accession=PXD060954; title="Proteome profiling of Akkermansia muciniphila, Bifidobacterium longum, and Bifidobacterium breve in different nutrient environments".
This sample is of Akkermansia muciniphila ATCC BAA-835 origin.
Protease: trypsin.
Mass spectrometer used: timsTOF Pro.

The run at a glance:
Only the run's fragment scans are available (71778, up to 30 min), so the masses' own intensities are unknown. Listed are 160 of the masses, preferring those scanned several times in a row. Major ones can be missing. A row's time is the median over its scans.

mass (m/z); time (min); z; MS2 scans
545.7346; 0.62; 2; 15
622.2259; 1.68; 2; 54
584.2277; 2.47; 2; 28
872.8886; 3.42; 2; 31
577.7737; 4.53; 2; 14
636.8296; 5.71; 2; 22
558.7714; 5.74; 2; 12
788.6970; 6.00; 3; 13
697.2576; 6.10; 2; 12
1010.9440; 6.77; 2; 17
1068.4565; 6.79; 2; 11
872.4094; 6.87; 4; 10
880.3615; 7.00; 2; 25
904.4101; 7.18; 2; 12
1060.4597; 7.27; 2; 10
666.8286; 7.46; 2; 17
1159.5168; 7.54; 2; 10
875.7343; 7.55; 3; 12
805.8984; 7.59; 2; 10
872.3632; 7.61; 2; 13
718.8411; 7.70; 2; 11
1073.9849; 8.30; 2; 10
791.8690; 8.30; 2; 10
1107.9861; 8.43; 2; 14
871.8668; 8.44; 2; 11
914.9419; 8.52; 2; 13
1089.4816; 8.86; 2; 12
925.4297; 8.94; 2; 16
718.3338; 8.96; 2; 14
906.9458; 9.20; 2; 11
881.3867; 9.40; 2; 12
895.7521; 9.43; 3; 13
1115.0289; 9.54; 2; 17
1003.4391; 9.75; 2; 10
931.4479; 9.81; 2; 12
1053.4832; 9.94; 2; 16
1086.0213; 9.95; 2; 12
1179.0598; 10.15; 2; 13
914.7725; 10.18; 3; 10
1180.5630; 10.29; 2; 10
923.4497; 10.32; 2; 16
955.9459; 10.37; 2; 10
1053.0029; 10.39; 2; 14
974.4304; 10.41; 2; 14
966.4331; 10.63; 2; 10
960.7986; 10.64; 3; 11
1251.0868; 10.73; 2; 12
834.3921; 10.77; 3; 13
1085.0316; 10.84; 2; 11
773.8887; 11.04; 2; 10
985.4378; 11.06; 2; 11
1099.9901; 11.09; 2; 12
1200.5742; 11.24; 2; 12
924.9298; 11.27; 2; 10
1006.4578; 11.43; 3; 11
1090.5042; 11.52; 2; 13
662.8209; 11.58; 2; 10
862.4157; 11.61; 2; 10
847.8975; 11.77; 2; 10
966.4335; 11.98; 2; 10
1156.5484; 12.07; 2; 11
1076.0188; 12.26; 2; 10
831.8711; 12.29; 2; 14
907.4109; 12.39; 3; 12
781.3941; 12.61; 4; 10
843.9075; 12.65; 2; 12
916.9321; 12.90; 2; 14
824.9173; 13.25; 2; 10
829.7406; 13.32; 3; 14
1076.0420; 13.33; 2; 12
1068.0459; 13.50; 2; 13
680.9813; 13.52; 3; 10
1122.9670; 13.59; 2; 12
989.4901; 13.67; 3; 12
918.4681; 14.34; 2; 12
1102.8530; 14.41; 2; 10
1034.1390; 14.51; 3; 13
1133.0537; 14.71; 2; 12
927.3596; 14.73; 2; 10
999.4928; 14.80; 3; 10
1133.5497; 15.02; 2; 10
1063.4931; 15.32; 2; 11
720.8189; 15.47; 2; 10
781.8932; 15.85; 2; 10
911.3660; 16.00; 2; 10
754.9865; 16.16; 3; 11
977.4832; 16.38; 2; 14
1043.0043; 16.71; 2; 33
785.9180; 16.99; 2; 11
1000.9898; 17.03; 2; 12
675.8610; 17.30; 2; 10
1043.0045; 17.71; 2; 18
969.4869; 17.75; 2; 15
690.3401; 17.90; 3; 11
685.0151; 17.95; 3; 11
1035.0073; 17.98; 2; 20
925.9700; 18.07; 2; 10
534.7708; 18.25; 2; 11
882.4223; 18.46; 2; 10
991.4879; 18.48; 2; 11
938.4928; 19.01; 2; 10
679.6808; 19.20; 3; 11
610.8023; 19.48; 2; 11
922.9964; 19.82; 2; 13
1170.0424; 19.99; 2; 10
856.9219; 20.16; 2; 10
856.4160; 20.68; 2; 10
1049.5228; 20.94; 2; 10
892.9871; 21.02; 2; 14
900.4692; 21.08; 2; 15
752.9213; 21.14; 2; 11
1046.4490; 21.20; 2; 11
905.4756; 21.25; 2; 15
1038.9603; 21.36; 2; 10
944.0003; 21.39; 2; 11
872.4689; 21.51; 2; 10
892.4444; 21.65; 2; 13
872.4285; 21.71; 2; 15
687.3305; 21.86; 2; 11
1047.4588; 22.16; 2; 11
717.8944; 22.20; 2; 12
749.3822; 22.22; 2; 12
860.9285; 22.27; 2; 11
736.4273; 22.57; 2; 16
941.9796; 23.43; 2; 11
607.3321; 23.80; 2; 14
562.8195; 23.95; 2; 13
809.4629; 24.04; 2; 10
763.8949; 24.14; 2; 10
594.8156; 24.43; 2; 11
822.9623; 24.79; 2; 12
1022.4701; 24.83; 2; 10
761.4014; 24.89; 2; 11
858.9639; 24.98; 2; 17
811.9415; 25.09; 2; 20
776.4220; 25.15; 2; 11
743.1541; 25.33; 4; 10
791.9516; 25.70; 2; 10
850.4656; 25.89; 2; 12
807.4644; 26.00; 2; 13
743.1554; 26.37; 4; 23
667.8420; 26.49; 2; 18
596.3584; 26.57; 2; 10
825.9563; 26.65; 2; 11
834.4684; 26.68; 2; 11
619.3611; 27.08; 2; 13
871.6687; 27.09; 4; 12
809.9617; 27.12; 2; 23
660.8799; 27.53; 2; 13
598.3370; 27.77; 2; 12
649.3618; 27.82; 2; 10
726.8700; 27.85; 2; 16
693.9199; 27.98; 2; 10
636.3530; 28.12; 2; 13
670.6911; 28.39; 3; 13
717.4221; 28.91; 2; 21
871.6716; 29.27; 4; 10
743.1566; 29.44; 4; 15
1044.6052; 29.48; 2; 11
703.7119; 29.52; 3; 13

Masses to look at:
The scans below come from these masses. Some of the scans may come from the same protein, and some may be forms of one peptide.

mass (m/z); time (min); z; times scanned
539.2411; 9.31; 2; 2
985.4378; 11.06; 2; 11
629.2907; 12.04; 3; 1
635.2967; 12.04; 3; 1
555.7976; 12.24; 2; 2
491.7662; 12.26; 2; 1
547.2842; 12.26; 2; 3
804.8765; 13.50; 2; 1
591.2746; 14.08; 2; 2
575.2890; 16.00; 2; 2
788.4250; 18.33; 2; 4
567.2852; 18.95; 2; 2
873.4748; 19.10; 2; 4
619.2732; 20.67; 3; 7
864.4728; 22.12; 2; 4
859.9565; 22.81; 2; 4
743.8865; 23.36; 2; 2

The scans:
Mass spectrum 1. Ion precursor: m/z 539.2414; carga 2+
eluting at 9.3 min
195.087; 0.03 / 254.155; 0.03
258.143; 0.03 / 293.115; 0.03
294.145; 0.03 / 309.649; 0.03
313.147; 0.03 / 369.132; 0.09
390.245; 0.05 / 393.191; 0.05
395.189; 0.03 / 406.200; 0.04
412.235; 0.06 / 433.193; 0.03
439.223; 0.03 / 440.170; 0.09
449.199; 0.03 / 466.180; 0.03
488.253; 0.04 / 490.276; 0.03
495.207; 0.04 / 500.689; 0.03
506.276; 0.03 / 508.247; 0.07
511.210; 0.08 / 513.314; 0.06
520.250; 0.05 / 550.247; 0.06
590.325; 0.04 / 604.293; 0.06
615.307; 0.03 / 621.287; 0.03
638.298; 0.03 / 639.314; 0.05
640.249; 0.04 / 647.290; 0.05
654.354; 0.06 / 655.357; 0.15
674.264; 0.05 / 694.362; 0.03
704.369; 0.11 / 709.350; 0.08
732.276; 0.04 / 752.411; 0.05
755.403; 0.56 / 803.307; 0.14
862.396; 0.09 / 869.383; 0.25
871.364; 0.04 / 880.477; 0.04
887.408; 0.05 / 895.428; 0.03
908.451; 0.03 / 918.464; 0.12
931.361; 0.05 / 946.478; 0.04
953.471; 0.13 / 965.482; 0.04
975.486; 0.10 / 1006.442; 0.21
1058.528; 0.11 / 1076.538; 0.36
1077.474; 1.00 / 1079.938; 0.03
Matched peaks:
  258.143 y2-NH3
  369.132 b3
  440.170 b4
  495.207 y8-NH3²⁺
  511.210 b5
  550.247 y4-NH3
  621.287 y5-NH3
  674.264 b6
  709.350 y6
  803.307 b7
  869.383 y7
  931.361 b8
  1006.442 y8
  1077.474 precursor
Call: AHC(cam)AAYEQK
Est. probability: 99%
Alternative assignments: none
Source protein: Glucosamine-6-phosphate deaminase (nagB, B2UN29)

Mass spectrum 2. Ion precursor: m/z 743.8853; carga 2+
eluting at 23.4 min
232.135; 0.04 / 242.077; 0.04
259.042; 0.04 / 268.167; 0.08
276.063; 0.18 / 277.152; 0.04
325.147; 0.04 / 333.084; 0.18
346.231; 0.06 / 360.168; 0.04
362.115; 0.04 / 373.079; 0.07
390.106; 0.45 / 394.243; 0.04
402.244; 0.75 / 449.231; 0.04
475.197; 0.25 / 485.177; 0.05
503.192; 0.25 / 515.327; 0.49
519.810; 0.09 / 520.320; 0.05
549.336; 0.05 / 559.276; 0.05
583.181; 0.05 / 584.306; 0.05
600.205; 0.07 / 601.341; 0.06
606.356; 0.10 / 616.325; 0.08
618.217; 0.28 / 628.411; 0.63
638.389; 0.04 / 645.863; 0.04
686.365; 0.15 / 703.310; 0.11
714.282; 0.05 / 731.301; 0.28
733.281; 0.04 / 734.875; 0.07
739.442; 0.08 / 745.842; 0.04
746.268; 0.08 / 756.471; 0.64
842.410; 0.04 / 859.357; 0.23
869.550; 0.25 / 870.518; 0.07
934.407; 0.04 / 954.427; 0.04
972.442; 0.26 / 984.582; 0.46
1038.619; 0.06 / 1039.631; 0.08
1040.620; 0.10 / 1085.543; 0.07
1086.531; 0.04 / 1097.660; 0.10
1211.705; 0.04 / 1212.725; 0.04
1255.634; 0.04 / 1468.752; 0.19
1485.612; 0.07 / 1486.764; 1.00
Matched peaks:
  276.063 b2
  333.084 b3
  390.106 b4
  402.244 y4
  475.197 a5
  485.177 b5-H2O
  503.192 b5
  515.327 y5
  549.336 y10²⁺
  600.205 b6-H2O
  606.356 y12²⁺
  618.217 b6
  628.411 y6
  686.365 y13²⁺
  703.310 a7
  731.301 b7
  734.875 precursor-H2O²⁺
  739.442 y7-NH3
  756.471 y7
  859.357 b8
  869.550 y8
  954.427 b9-H2O
  972.442 b9
  984.582 y9
  1097.660 y10
  1211.705 y12
  1255.634 b12
  1486.764 precursor
Call: DC(cam)GGIDLQILGIGR
Est. probability: 99%
Alternative assignments: none
Source protein: Glucosamine-6-phosphate deaminase (nagB, B2UN29)

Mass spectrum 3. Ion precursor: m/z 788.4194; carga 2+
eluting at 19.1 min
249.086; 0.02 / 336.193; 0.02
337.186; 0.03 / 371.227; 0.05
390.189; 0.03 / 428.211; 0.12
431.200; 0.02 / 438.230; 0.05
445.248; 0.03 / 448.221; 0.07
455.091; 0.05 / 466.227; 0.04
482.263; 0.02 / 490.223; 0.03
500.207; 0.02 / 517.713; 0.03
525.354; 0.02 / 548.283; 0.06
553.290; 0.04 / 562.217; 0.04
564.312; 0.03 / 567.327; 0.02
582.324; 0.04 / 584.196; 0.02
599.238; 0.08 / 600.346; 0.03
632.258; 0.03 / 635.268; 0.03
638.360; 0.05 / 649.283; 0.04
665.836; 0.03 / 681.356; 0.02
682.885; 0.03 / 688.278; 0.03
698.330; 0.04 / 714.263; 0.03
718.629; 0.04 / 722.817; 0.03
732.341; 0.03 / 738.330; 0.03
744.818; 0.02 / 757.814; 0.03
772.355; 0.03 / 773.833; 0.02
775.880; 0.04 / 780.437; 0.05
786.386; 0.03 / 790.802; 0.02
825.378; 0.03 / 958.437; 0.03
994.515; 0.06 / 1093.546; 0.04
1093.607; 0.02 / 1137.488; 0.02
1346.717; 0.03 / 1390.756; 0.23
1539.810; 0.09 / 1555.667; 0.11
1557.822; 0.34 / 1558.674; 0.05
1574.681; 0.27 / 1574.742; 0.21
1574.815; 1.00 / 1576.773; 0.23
Matched peaks:
  371.227 y3-NH3
  466.227 b5-NH3
  564.312 b6-H2O
  582.324 b6
  638.360 y5
  780.437 y7
  994.515 y9
  1093.607 y10
  1390.756 y13
Call: QGPVTVDVAASYLQK
Est. probability: 65%
Alternative assignments: another sequence or form 35%
Source protein: Glucosamine-6-phosphate deaminase (nagB, B2UN29), if the peptide is right

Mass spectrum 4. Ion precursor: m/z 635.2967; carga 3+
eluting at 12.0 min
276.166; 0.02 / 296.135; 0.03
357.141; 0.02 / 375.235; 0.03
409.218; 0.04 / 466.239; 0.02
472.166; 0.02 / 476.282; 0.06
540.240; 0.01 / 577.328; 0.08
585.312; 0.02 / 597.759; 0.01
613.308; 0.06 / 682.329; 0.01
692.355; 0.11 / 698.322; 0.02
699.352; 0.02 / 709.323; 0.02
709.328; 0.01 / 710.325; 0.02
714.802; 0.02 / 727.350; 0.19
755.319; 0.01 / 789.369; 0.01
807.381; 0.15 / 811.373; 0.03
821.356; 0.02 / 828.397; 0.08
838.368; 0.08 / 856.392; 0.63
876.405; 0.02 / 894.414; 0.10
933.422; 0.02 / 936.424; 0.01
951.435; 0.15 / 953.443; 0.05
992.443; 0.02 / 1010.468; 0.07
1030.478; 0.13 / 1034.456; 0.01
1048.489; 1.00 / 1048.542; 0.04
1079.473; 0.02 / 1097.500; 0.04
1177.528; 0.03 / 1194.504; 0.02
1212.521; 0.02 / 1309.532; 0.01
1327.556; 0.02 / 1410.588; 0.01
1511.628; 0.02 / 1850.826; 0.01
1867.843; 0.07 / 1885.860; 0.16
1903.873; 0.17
Matched peaks:
  276.166 y2
  296.135 b3
  357.141 int PGSD
  375.235 y3
  409.218 b4
  466.239 b5
  472.166 int PGSDD
  476.282 y4
  577.328 y5
  585.312 a6
  597.759 b12-H2O²⁺
  613.308 b6
  692.355 y6
  699.352 a7
  710.325 b7-NH3
  714.802 b14²⁺
  727.350 b7
  789.369 y7-H2O
  807.381 y7
  828.397 a8
  856.392 b8
  876.405 y8-H2O
  894.414 y8
  933.422 y9-H2O
  936.424 b9-NH3
  951.435 y9
  953.443 b9
  1010.468 b10
  1030.478 y10-H2O
  1048.489 y10
  1097.500 b11
  1177.528 y11
  1194.504 b12-H2O
  1212.521 b12
  1309.532 b13-H2O
  1327.556 b13
  1410.588 b14-H2O
  1511.628 b15-H2O
  1903.873 precursor
Call: TGHIGFNEPGSDDTTVTR
Est. probability: 99%
Alternative assignments: none
Source protein: Glucosamine-6-phosphate deaminase (nagB, B2UN29)

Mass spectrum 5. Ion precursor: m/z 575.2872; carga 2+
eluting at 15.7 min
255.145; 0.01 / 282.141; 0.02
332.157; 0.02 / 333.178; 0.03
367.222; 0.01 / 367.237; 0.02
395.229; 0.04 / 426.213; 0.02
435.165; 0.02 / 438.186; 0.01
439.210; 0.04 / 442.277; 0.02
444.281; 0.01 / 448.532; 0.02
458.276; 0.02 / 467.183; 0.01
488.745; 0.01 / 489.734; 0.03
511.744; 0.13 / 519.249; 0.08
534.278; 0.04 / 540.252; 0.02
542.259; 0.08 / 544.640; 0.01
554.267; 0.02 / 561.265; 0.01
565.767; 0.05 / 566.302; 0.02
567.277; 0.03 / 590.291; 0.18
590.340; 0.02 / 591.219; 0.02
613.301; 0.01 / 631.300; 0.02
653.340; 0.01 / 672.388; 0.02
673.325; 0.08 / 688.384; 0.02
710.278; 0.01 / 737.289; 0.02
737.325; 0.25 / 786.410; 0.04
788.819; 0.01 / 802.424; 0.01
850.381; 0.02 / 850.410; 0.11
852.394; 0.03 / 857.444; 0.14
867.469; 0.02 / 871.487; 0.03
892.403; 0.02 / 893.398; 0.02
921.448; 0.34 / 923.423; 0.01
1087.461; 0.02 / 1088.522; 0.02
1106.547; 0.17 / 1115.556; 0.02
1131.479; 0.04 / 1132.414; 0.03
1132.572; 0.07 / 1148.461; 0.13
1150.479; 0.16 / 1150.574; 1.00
Matched peaks:
  282.141 b3-H2O
  333.178 y3
  395.229 b4-H2O
  519.249 y4
  542.259 b5-H2O
  590.291 y5
  613.301 b6-H2O
  631.300 b6
  673.325 y6-CH4SO
  737.325 y6
  786.410 y7-CH4SO
  850.410 y7
  857.444 y8-CH4SO
  921.448 y8
Call: EVALM(ox)AWGEK
Est. probability: 90%
Alternative assignments: none
Source protein: Glucosamine-6-phosphate deaminase (nagB, B2UN29)

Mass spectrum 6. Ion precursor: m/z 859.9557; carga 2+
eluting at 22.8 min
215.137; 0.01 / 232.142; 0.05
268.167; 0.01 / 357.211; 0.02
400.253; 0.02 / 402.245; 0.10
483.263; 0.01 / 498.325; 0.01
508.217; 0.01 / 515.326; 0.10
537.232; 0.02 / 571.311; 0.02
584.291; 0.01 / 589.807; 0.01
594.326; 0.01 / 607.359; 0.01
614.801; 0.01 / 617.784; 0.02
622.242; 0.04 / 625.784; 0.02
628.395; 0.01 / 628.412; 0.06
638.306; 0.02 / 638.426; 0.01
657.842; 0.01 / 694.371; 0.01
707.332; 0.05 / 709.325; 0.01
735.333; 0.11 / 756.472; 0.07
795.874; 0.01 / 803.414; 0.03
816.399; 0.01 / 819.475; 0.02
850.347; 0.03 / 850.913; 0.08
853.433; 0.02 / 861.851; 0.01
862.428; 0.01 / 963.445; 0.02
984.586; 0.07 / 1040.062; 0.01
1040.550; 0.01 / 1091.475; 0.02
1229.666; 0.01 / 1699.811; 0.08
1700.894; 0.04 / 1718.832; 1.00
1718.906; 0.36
Against scan 2, this peptide measures about 232.14 Da heavier. Recurring here: scan 2's y4, y5, y6, y7 and y9. Shifted by that mass: that scan's b2 to 508.217 (b4 here), b4 to 622.242 (b6 here), b5 to 735.333 (b7 here), b6 to 850.347 (b8 here), b7 to 963.445 (b9 here).
Matched peaks:
  232.142 y2
  357.211 b3
  402.245 y4
  508.217 b4
  515.326 y5
  622.242 b6
  628.412 y6
  735.333 b7
  756.472 y7
  803.414 y15²⁺
  850.347 b8
  963.445 b9
  984.586 y9
  1718.906 precursor
Call: IKDC(triox)GGIDLQILGIGR
Est. probability: 85%
Alternative assignments: another sequence or form 15%
Source protein: Glucosamine-6-phosphate deaminase (nagB, B2UN29)

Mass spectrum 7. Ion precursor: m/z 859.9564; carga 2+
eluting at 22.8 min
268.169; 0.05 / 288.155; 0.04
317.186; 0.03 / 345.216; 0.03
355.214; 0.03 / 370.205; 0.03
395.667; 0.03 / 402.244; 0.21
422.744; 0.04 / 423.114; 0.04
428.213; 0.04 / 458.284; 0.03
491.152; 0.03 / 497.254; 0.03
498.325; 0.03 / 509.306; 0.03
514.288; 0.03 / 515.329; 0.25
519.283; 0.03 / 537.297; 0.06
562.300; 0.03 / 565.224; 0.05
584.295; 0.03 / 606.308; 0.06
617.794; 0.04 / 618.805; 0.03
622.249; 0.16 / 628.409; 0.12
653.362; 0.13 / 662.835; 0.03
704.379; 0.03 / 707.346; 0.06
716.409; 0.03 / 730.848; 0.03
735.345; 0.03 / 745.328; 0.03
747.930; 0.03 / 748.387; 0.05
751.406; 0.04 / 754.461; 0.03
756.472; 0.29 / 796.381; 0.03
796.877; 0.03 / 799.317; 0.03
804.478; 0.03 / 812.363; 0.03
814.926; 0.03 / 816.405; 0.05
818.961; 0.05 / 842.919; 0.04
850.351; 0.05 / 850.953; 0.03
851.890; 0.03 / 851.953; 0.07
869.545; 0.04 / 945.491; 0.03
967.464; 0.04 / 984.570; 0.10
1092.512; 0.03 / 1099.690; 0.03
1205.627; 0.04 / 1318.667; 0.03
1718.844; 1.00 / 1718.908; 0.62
The same precursor as scan 6 and at about the same time. Shared peaks include that scan's b6, b7, b8, y4, y5, y6, y7 and y9.
Matched peaks:
  345.216 y3
  402.244 y4
  515.329 y5
  565.224 b5
  622.249 b6
  628.409 y6
  730.848 y14-NH3²⁺
  735.345 b7
  756.472 y7
  850.351 b8
  850.953 precursor-H2O²⁺
  869.545 y8
  984.570 y9
  1718.908 precursor
Call: IKDC(triox)GGIDLQILGIGR
Est. probability: 65%
Alternative assignments: another sequence or form 35%
Source protein: Glucosamine-6-phosphate deaminase (nagB, B2UN29), if the peptide is right

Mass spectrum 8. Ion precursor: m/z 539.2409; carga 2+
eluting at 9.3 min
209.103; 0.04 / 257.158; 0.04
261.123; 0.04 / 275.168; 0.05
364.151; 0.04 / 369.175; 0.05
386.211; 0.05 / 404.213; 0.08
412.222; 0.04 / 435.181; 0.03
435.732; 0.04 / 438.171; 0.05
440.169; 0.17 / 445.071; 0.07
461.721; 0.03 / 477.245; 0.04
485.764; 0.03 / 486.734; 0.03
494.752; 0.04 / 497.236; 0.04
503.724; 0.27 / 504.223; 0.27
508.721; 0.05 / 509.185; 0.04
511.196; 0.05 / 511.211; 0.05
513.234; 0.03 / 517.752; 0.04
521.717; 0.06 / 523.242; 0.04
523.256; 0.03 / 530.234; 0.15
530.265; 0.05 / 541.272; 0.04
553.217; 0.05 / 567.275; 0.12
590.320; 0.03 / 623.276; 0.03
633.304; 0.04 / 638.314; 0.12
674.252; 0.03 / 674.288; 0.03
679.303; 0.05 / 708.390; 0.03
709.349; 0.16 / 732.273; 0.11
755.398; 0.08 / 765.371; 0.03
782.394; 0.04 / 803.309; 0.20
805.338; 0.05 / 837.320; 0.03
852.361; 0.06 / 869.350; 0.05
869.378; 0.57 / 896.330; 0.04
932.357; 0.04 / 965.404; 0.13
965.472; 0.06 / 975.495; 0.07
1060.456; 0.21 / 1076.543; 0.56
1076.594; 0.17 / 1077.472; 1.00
Same precursor as scan 1 and at about the same time. The peaks in common include that scan's b4, b5, b7, y6 and y7.
Matched peaks:
  209.103 b2
  257.158 y2-H2O
  275.168 y2
  364.151 int AYE
  404.213 y3
  440.169 b4
  503.724 y8²⁺
  504.223 y8²⁺ 13C
  511.211 b5
  530.234 precursor-H2O²⁺
  567.275 y4
  638.314 y5
  709.349 y6
  803.309 b7
  869.378 y7
  1077.472 precursor
Call: AHC(cam)AAYEQK
Est. probability: 99%
Alternative assignments: none
Source protein: Glucosamine-6-phosphate deaminase (nagB, B2UN29)

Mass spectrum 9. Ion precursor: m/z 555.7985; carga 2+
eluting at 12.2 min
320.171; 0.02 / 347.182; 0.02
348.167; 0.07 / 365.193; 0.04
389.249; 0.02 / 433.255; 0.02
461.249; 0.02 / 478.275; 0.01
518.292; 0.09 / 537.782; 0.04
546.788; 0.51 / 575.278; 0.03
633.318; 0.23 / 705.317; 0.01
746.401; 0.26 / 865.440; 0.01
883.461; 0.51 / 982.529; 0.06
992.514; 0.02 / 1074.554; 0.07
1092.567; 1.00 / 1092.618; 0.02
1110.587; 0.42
Matched peaks:
  347.182 b3-H2O
  348.167 b3-NH3
  365.193 b3
  389.249 y3
  461.249 b4-NH3
  478.275 b4
  518.292 y4
  546.788 precursor-H2O²⁺
  633.318 y5
  705.317 b6-NH3
  746.401 y6
  883.461 y7
  982.529 y8
  1110.587 precursor
Call: QVHLDELTR
Est. probability: 99%
Alternative assignments: none
Source protein: Glucosamine-6-phosphate deaminase (nagB, B2UN29)

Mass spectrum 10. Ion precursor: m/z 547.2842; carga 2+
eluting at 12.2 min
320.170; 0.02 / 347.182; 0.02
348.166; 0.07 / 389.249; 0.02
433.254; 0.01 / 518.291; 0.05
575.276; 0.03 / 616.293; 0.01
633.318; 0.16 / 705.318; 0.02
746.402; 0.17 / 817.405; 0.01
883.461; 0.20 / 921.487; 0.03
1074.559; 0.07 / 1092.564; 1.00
Relative to scan 9, the neutral mass is about 17.03 Da lighter. Recurring here: scan 9's y3, y4, y5, y6 and y7. Shifted by that mass: scan 9's b3 to 348.166.
Matched peaks:
  320.170 a3
  348.166 b3
  389.249 y3
  518.291 y4
  616.293 y5-NH3
  633.318 y5
  705.318 b6
  746.402 y6
  883.461 y7
Call: (pyro)-QVHLDELTR
Est. probability: 99%
Alternative assignments: none
Source protein: Glucosamine-6-phosphate deaminase (nagB, B2UN29)

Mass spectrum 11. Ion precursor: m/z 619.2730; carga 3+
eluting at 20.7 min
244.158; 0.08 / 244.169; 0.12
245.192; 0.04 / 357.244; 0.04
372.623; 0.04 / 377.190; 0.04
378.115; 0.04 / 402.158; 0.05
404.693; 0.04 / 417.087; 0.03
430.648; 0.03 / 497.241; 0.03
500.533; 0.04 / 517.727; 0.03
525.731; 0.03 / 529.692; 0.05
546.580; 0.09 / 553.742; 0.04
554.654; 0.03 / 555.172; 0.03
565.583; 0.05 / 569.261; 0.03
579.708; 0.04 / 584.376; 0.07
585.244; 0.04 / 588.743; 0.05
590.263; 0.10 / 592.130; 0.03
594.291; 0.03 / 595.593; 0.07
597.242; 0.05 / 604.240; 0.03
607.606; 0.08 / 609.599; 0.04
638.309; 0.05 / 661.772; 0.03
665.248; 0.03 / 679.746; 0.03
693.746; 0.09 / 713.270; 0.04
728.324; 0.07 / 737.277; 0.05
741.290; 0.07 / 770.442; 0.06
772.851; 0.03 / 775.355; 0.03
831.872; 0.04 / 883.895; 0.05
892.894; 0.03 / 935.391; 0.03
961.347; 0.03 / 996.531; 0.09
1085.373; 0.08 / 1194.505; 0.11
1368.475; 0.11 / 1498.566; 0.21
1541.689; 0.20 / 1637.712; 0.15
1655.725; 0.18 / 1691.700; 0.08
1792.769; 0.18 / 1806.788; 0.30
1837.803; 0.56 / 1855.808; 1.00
Matched peaks: -
Call: no confident match

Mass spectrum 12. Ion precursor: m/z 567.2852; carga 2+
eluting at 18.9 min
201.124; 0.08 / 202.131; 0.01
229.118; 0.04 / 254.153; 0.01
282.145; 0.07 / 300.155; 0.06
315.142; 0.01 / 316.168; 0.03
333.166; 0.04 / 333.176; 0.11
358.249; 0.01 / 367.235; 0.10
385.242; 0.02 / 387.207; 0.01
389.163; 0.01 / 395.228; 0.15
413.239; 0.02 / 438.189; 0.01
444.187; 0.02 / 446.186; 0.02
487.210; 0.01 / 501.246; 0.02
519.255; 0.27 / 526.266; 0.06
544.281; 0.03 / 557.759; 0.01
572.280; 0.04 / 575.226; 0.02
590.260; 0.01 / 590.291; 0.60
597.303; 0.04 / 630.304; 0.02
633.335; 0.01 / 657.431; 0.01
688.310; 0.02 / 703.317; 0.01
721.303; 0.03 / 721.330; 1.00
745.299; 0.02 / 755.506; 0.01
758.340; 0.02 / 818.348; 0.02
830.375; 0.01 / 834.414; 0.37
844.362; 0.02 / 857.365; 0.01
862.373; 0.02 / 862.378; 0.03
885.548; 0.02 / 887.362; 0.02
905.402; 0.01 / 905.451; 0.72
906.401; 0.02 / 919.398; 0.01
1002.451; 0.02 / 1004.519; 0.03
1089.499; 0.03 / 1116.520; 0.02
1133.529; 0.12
Against scan 5, the neutral mass is about 16.00 Da lighter. The peaks in common include that scan's y3, y4 and y5. Shifted by that mass: that scan's y6 to 721.330, y7 to 834.414, y8 to 905.451.
Matched peaks:
  201.124 a2
  229.118 b2
  282.145 b3-H2O
  300.155 b3
  315.142 int AWG
  316.168 int ALM
  333.176 y3
  385.242 a4
  387.207 int ALMA
  389.163 int MAW
  395.228 b4-H2O
  413.239 b4
  444.187 int AWGE
  446.186 int MAWG
  501.246 y4-H2O
  519.255 y4
  526.266 b5-H2O
  544.281 b5
  572.280 y5-H2O
  590.291 y5
  597.303 b6-H2O
  703.317 y6-H2O
  721.330 y6
  834.414 y7
  905.451 y8
  1004.519 y9
Call: EVALMAWGEK
Est. probability: 99%
Alternative assignments: none
Source protein: Glucosamine-6-phosphate deaminase (nagB, B2UN29)

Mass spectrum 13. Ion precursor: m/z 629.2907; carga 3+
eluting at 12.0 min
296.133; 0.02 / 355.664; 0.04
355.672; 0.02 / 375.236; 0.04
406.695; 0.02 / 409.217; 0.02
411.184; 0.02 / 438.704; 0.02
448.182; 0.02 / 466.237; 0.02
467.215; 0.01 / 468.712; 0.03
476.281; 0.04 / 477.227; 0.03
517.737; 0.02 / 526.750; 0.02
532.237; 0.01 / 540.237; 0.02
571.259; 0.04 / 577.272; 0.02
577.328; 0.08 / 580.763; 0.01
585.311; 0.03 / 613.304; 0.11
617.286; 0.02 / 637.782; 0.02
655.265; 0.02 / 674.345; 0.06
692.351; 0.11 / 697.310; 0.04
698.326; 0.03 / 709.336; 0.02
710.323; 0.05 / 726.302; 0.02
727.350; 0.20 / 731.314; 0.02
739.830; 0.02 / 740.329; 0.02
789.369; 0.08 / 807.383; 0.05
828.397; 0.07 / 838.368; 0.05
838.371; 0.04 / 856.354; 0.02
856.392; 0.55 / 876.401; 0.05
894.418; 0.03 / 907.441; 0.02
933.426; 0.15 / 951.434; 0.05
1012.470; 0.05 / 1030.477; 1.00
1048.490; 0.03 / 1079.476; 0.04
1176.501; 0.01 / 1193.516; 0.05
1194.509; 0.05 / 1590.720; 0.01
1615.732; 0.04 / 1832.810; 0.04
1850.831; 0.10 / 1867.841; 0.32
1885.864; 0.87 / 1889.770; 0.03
Matched peaks: -
Call: unidentified

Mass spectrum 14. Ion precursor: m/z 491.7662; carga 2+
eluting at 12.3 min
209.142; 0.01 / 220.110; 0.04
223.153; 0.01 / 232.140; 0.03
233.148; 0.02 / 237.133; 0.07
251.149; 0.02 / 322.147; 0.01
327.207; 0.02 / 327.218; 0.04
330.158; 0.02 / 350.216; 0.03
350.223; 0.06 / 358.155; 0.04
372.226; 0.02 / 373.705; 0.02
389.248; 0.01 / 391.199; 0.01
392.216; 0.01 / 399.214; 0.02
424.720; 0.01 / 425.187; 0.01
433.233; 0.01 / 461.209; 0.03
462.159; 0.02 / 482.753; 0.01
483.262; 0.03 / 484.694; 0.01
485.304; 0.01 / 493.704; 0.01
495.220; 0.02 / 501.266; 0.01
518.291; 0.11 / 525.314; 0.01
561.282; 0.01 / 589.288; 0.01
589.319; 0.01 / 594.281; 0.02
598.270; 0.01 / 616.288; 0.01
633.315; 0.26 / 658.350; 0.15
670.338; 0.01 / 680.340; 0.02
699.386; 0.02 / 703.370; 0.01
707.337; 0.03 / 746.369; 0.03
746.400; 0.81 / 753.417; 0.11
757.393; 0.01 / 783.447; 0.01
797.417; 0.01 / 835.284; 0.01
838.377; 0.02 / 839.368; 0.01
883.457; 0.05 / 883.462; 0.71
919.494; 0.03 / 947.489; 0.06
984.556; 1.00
Against scan 9, this peptide measures about 128.06 Da lighter. The peaks in common include scan 9's y3, y4, y5, y6 and y7. Shifted by that mass: that scan's b3 to 237.133 (b2 here), b4 to 350.216 (b3 here).
Matched peaks:
  209.142 a2
  223.153 int HL-CO
  237.133 b2
  251.149 int HL
  350.216 b3
  372.226 y3-NH3
  373.705 y6²⁺
  389.248 y3
  495.220 int HLDE
  501.266 y4-NH3
  518.291 y4
  594.281 b5
  616.288 y5-NH3
  633.315 y5
  746.400 y6
  883.462 y7
Call: VHLDELTR
Est. probability: 99%
Alternative assignments: none
Source protein: Glucosamine-6-phosphate deaminase (nagB, B2UN29)

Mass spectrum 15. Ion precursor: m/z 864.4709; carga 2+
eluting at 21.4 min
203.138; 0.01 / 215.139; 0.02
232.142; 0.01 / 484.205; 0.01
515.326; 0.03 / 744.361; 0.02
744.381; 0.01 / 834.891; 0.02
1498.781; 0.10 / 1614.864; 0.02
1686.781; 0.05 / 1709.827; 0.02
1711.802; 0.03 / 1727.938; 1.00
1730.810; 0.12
Against scan 6, this peptide measures about 9.03 Da heavier. Shared peaks include scan 6's y2 and y5. Moved by the same mass: scan 6's b7 to 744.361.
Matched peaks:
  232.142 y2
  515.326 y5
  744.361 b7
  1614.864 y15
  1727.938 precursor
Call: IKDC(cam)GGIDLQILGIGR
Est. probability: 90%
Alternative assignments: none
Source protein: Glucosamine-6-phosphate deaminase (nagB, B2UN29)

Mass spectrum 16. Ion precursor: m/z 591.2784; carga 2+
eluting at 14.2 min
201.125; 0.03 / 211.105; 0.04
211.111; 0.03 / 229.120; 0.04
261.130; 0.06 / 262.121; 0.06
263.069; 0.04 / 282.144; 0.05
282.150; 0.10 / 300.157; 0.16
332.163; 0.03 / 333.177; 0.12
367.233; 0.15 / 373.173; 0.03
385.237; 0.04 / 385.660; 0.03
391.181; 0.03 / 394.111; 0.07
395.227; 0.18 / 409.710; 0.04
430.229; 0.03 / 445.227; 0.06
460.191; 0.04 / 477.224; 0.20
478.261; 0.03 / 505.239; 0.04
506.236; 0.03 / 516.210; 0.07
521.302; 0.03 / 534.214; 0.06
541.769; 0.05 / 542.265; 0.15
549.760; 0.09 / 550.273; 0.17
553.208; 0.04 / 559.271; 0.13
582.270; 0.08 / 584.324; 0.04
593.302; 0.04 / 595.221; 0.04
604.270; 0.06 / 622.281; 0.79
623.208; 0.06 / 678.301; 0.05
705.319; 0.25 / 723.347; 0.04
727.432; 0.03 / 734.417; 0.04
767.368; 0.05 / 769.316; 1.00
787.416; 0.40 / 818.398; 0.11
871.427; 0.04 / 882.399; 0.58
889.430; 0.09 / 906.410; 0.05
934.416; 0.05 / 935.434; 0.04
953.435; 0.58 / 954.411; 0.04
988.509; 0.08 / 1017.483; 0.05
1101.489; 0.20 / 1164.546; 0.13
Compared with scan 5, the neutral mass is about 31.98 Da heavier. Recurring here: scan 5's y3. Shifted by that mass: that scan's y5 to 622.281, y6 to 769.316, y7 to 882.399, y8 to 953.435.
Matched peaks:
  201.125 a2
  211.105 b2-H2O
  229.120 b2
  282.144 b3-H2O
  300.157 b3
  332.163 int ALM(ox)
  333.177 y3
  395.227 b4-H2O
  445.227 y8-CH4SO²⁺
  477.224 y8²⁺
  534.214 y4-NH3
  542.265 b5-H2O
  582.270 precursor-H2O²⁺
  604.270 y5-H2O
  622.281 y5
  705.319 y6-CH4SO
  769.316 y6
  882.399 y7
  906.410 b8
  935.434 y8-H2O
  953.435 y8
  988.509 y9-CH4SO
Call: EVALM(ox)AW(diox)GEK
Est. probability: 90%
Alternative assignments: none
Source protein: Glucosamine-6-phosphate deaminase (nagB, B2UN29)

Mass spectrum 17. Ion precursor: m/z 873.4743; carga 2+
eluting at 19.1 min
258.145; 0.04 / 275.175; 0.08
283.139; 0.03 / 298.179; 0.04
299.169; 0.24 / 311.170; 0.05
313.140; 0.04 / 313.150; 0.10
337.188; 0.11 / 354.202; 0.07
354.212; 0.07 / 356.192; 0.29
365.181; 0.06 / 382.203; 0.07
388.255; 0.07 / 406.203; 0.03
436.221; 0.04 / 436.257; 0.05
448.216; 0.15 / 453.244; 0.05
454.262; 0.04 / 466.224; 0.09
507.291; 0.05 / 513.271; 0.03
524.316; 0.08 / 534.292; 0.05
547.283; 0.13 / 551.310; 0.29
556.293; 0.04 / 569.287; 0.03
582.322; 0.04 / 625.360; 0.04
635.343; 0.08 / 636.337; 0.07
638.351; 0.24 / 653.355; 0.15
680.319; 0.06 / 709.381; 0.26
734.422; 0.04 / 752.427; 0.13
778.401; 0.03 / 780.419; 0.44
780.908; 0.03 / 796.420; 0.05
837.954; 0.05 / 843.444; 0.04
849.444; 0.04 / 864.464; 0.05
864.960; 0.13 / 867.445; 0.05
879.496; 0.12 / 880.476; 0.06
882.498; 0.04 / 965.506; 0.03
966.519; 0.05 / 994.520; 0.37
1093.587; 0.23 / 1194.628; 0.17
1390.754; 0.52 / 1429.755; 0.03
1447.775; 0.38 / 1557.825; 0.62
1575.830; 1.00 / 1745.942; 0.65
Matched peaks:
  258.145 y2-NH3
  275.175 y2
  283.139 int QGP
  299.169 b3
  356.192 b4
  388.255 y3
  436.221 b5-NH3
  453.244 b5
  534.292 y4-NH3
  551.310 y4
  625.360 a7
  635.343 b7-H2O
  636.337 b7-NH3
  638.351 y5
  653.355 b7
  709.381 y6
  734.422 b8-H2O
  752.427 b8
  780.419 y7
  837.954 y16²⁺
  849.444 b9-H2O
  864.464 precursor-H2O²⁺
  864.960 precursor-NH3²⁺
  867.445 b9
  879.496 y8
  966.519 b10
  994.520 y9
  1093.587 y10
  1194.628 y11
  1390.754 y13
  1429.755 y14-H2O
  1447.775 y14
  1557.825 y15-H2O
  1575.830 y15
  1745.942 precursor
Call: AVQGPVTVDVAASYLQK
Est. probability: 99%
Alternative assignments: none
Source protein: Glucosamine-6-phosphate deaminase (nagB, B2UN29)

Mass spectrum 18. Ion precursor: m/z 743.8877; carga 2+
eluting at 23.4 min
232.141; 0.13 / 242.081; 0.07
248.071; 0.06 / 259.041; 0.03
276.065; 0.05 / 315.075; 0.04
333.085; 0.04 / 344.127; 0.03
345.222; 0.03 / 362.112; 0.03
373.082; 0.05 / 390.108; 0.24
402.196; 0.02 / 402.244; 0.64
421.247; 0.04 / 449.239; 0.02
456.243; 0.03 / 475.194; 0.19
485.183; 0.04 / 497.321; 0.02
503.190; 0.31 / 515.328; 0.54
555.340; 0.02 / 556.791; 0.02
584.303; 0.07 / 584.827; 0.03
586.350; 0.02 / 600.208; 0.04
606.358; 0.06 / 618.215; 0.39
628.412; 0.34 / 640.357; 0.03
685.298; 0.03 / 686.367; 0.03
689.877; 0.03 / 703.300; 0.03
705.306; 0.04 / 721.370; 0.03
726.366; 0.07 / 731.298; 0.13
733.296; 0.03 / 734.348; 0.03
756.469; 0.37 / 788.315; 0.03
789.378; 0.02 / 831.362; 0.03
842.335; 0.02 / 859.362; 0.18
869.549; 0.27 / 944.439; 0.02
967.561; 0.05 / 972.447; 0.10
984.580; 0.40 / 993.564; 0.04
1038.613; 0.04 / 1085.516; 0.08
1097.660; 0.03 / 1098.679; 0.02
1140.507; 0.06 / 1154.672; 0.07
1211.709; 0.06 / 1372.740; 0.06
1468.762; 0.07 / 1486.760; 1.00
The same precursor as scan 2 and at about the same time. The peaks in common include that scan's y6, y7, y8, y9, y10, y12, y12²⁺ and y13²⁺.
Matched peaks:
  232.141 y2
  248.071 a2
  276.065 b2
  315.075 b3-H2O
  333.085 b3
  345.222 y3
  362.112 a4
  390.108 b4
  402.244 y4
  475.194 a5
  485.183 b5-H2O
  503.190 b5
  515.328 y5
  600.208 b6-H2O
  606.358 y12²⁺
  618.215 b6
  628.412 y6
  686.367 y13²⁺
  703.300 a7
  731.298 b7
  756.469 y7
  831.362 a8
  842.335 b8-NH3
  859.362 b8
  869.549 y8
  967.561 y9-NH3
  972.447 b9
  984.580 y9
  1085.516 b10
  1097.660 y10
  1154.672 y11
  1211.709 y12
  1486.760 precursor
Call: DC(cam)GGIDLQILGIGR
Est. probability: 99%
Alternative assignments: none
Source protein: Glucosamine-6-phosphate deaminase (nagB, B2UN29)

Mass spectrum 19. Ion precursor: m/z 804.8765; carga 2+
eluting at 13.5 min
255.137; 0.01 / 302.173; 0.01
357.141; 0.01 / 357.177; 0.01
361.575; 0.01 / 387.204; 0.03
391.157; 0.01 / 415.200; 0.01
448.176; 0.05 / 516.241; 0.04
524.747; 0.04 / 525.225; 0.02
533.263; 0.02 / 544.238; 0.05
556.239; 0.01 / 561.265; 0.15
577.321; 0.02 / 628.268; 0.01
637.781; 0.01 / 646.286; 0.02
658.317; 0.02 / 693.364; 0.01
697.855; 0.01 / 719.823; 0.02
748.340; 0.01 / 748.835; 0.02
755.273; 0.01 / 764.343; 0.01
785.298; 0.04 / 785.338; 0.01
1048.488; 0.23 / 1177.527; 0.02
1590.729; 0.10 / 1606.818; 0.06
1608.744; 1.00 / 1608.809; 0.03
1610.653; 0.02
Relative to scan 4, this peptide measures about 295.13 Da lighter. The peaks in common include scan 4's y10 and y11. Shifted by that mass: scan 4's b8 to 561.265 (b5 here), b9 to 658.317 (b6 here).
Matched peaks:
  302.173 int TTV
  357.141 int PGSD
  391.157 int FNE
  415.200 b4-NH3
  524.747 y10²⁺
  544.238 b5-NH3
  561.265 b5
  637.781 y12-NH3²⁺
  646.286 y12²⁺
  658.317 b6
  719.823 y13²⁺
  748.340 y14²⁺
  785.338 b8-NH3
  1048.488 y10
  1177.527 y11
  1608.744 precursor
Call: IGFNEPGSDDTTVTR
Est. probability: 99%
Alternative assignments: none
Source protein: Glucosamine-6-phosphate deaminase (nagB, B2UN29)

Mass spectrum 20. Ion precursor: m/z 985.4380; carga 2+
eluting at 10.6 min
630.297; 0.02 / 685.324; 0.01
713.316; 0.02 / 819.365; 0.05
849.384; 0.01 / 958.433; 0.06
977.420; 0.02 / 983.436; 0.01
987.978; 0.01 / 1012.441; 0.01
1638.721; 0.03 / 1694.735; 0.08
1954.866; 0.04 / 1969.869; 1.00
Matched peaks: -
Call: none found

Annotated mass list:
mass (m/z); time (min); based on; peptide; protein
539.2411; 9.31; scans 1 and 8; AHC(cam)AAYEQK; nagB
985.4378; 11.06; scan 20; not assigned; -
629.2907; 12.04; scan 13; not assigned; -
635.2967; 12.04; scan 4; TGHIGFNEPGSDDTTVTR; nagB
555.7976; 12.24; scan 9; QVHLDELTR; nagB
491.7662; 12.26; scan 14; VHLDELTR; nagB
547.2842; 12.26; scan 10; (pyro)-QVHLDELTR; nagB
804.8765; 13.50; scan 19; IGFNEPGSDDTTVTR; nagB
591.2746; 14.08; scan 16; EVALM(ox)AW(diox)GEK; nagB
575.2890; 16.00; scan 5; EVALM(ox)AWGEK; nagB
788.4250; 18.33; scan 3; QGPVTVDVAASYLQK (uncertain); nagB, if the peptide is right
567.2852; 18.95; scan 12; EVALMAWGEK; nagB
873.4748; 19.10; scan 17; AVQGPVTVDVAASYLQK; nagB
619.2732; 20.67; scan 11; not assigned; -
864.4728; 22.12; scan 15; IKDC(cam)GGIDLQILGIGR; nagB
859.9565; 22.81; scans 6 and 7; IKDC(triox)GGIDLQILGIGR; nagB
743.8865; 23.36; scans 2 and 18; DC(cam)GGIDLQILGIGR; nagB

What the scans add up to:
- Scans 1, 2, 4, 5, 6, 8, 9, 10, 12, 14, 15, 16, 17, 18 and 19: 9 peptides of Glucosamine-6-phosphate deaminase (nagB, B2UN29). These scans cover residues 173-224, 254-263 and 271-287 of its 303 residues. Scans 3 and 7 may belong here too.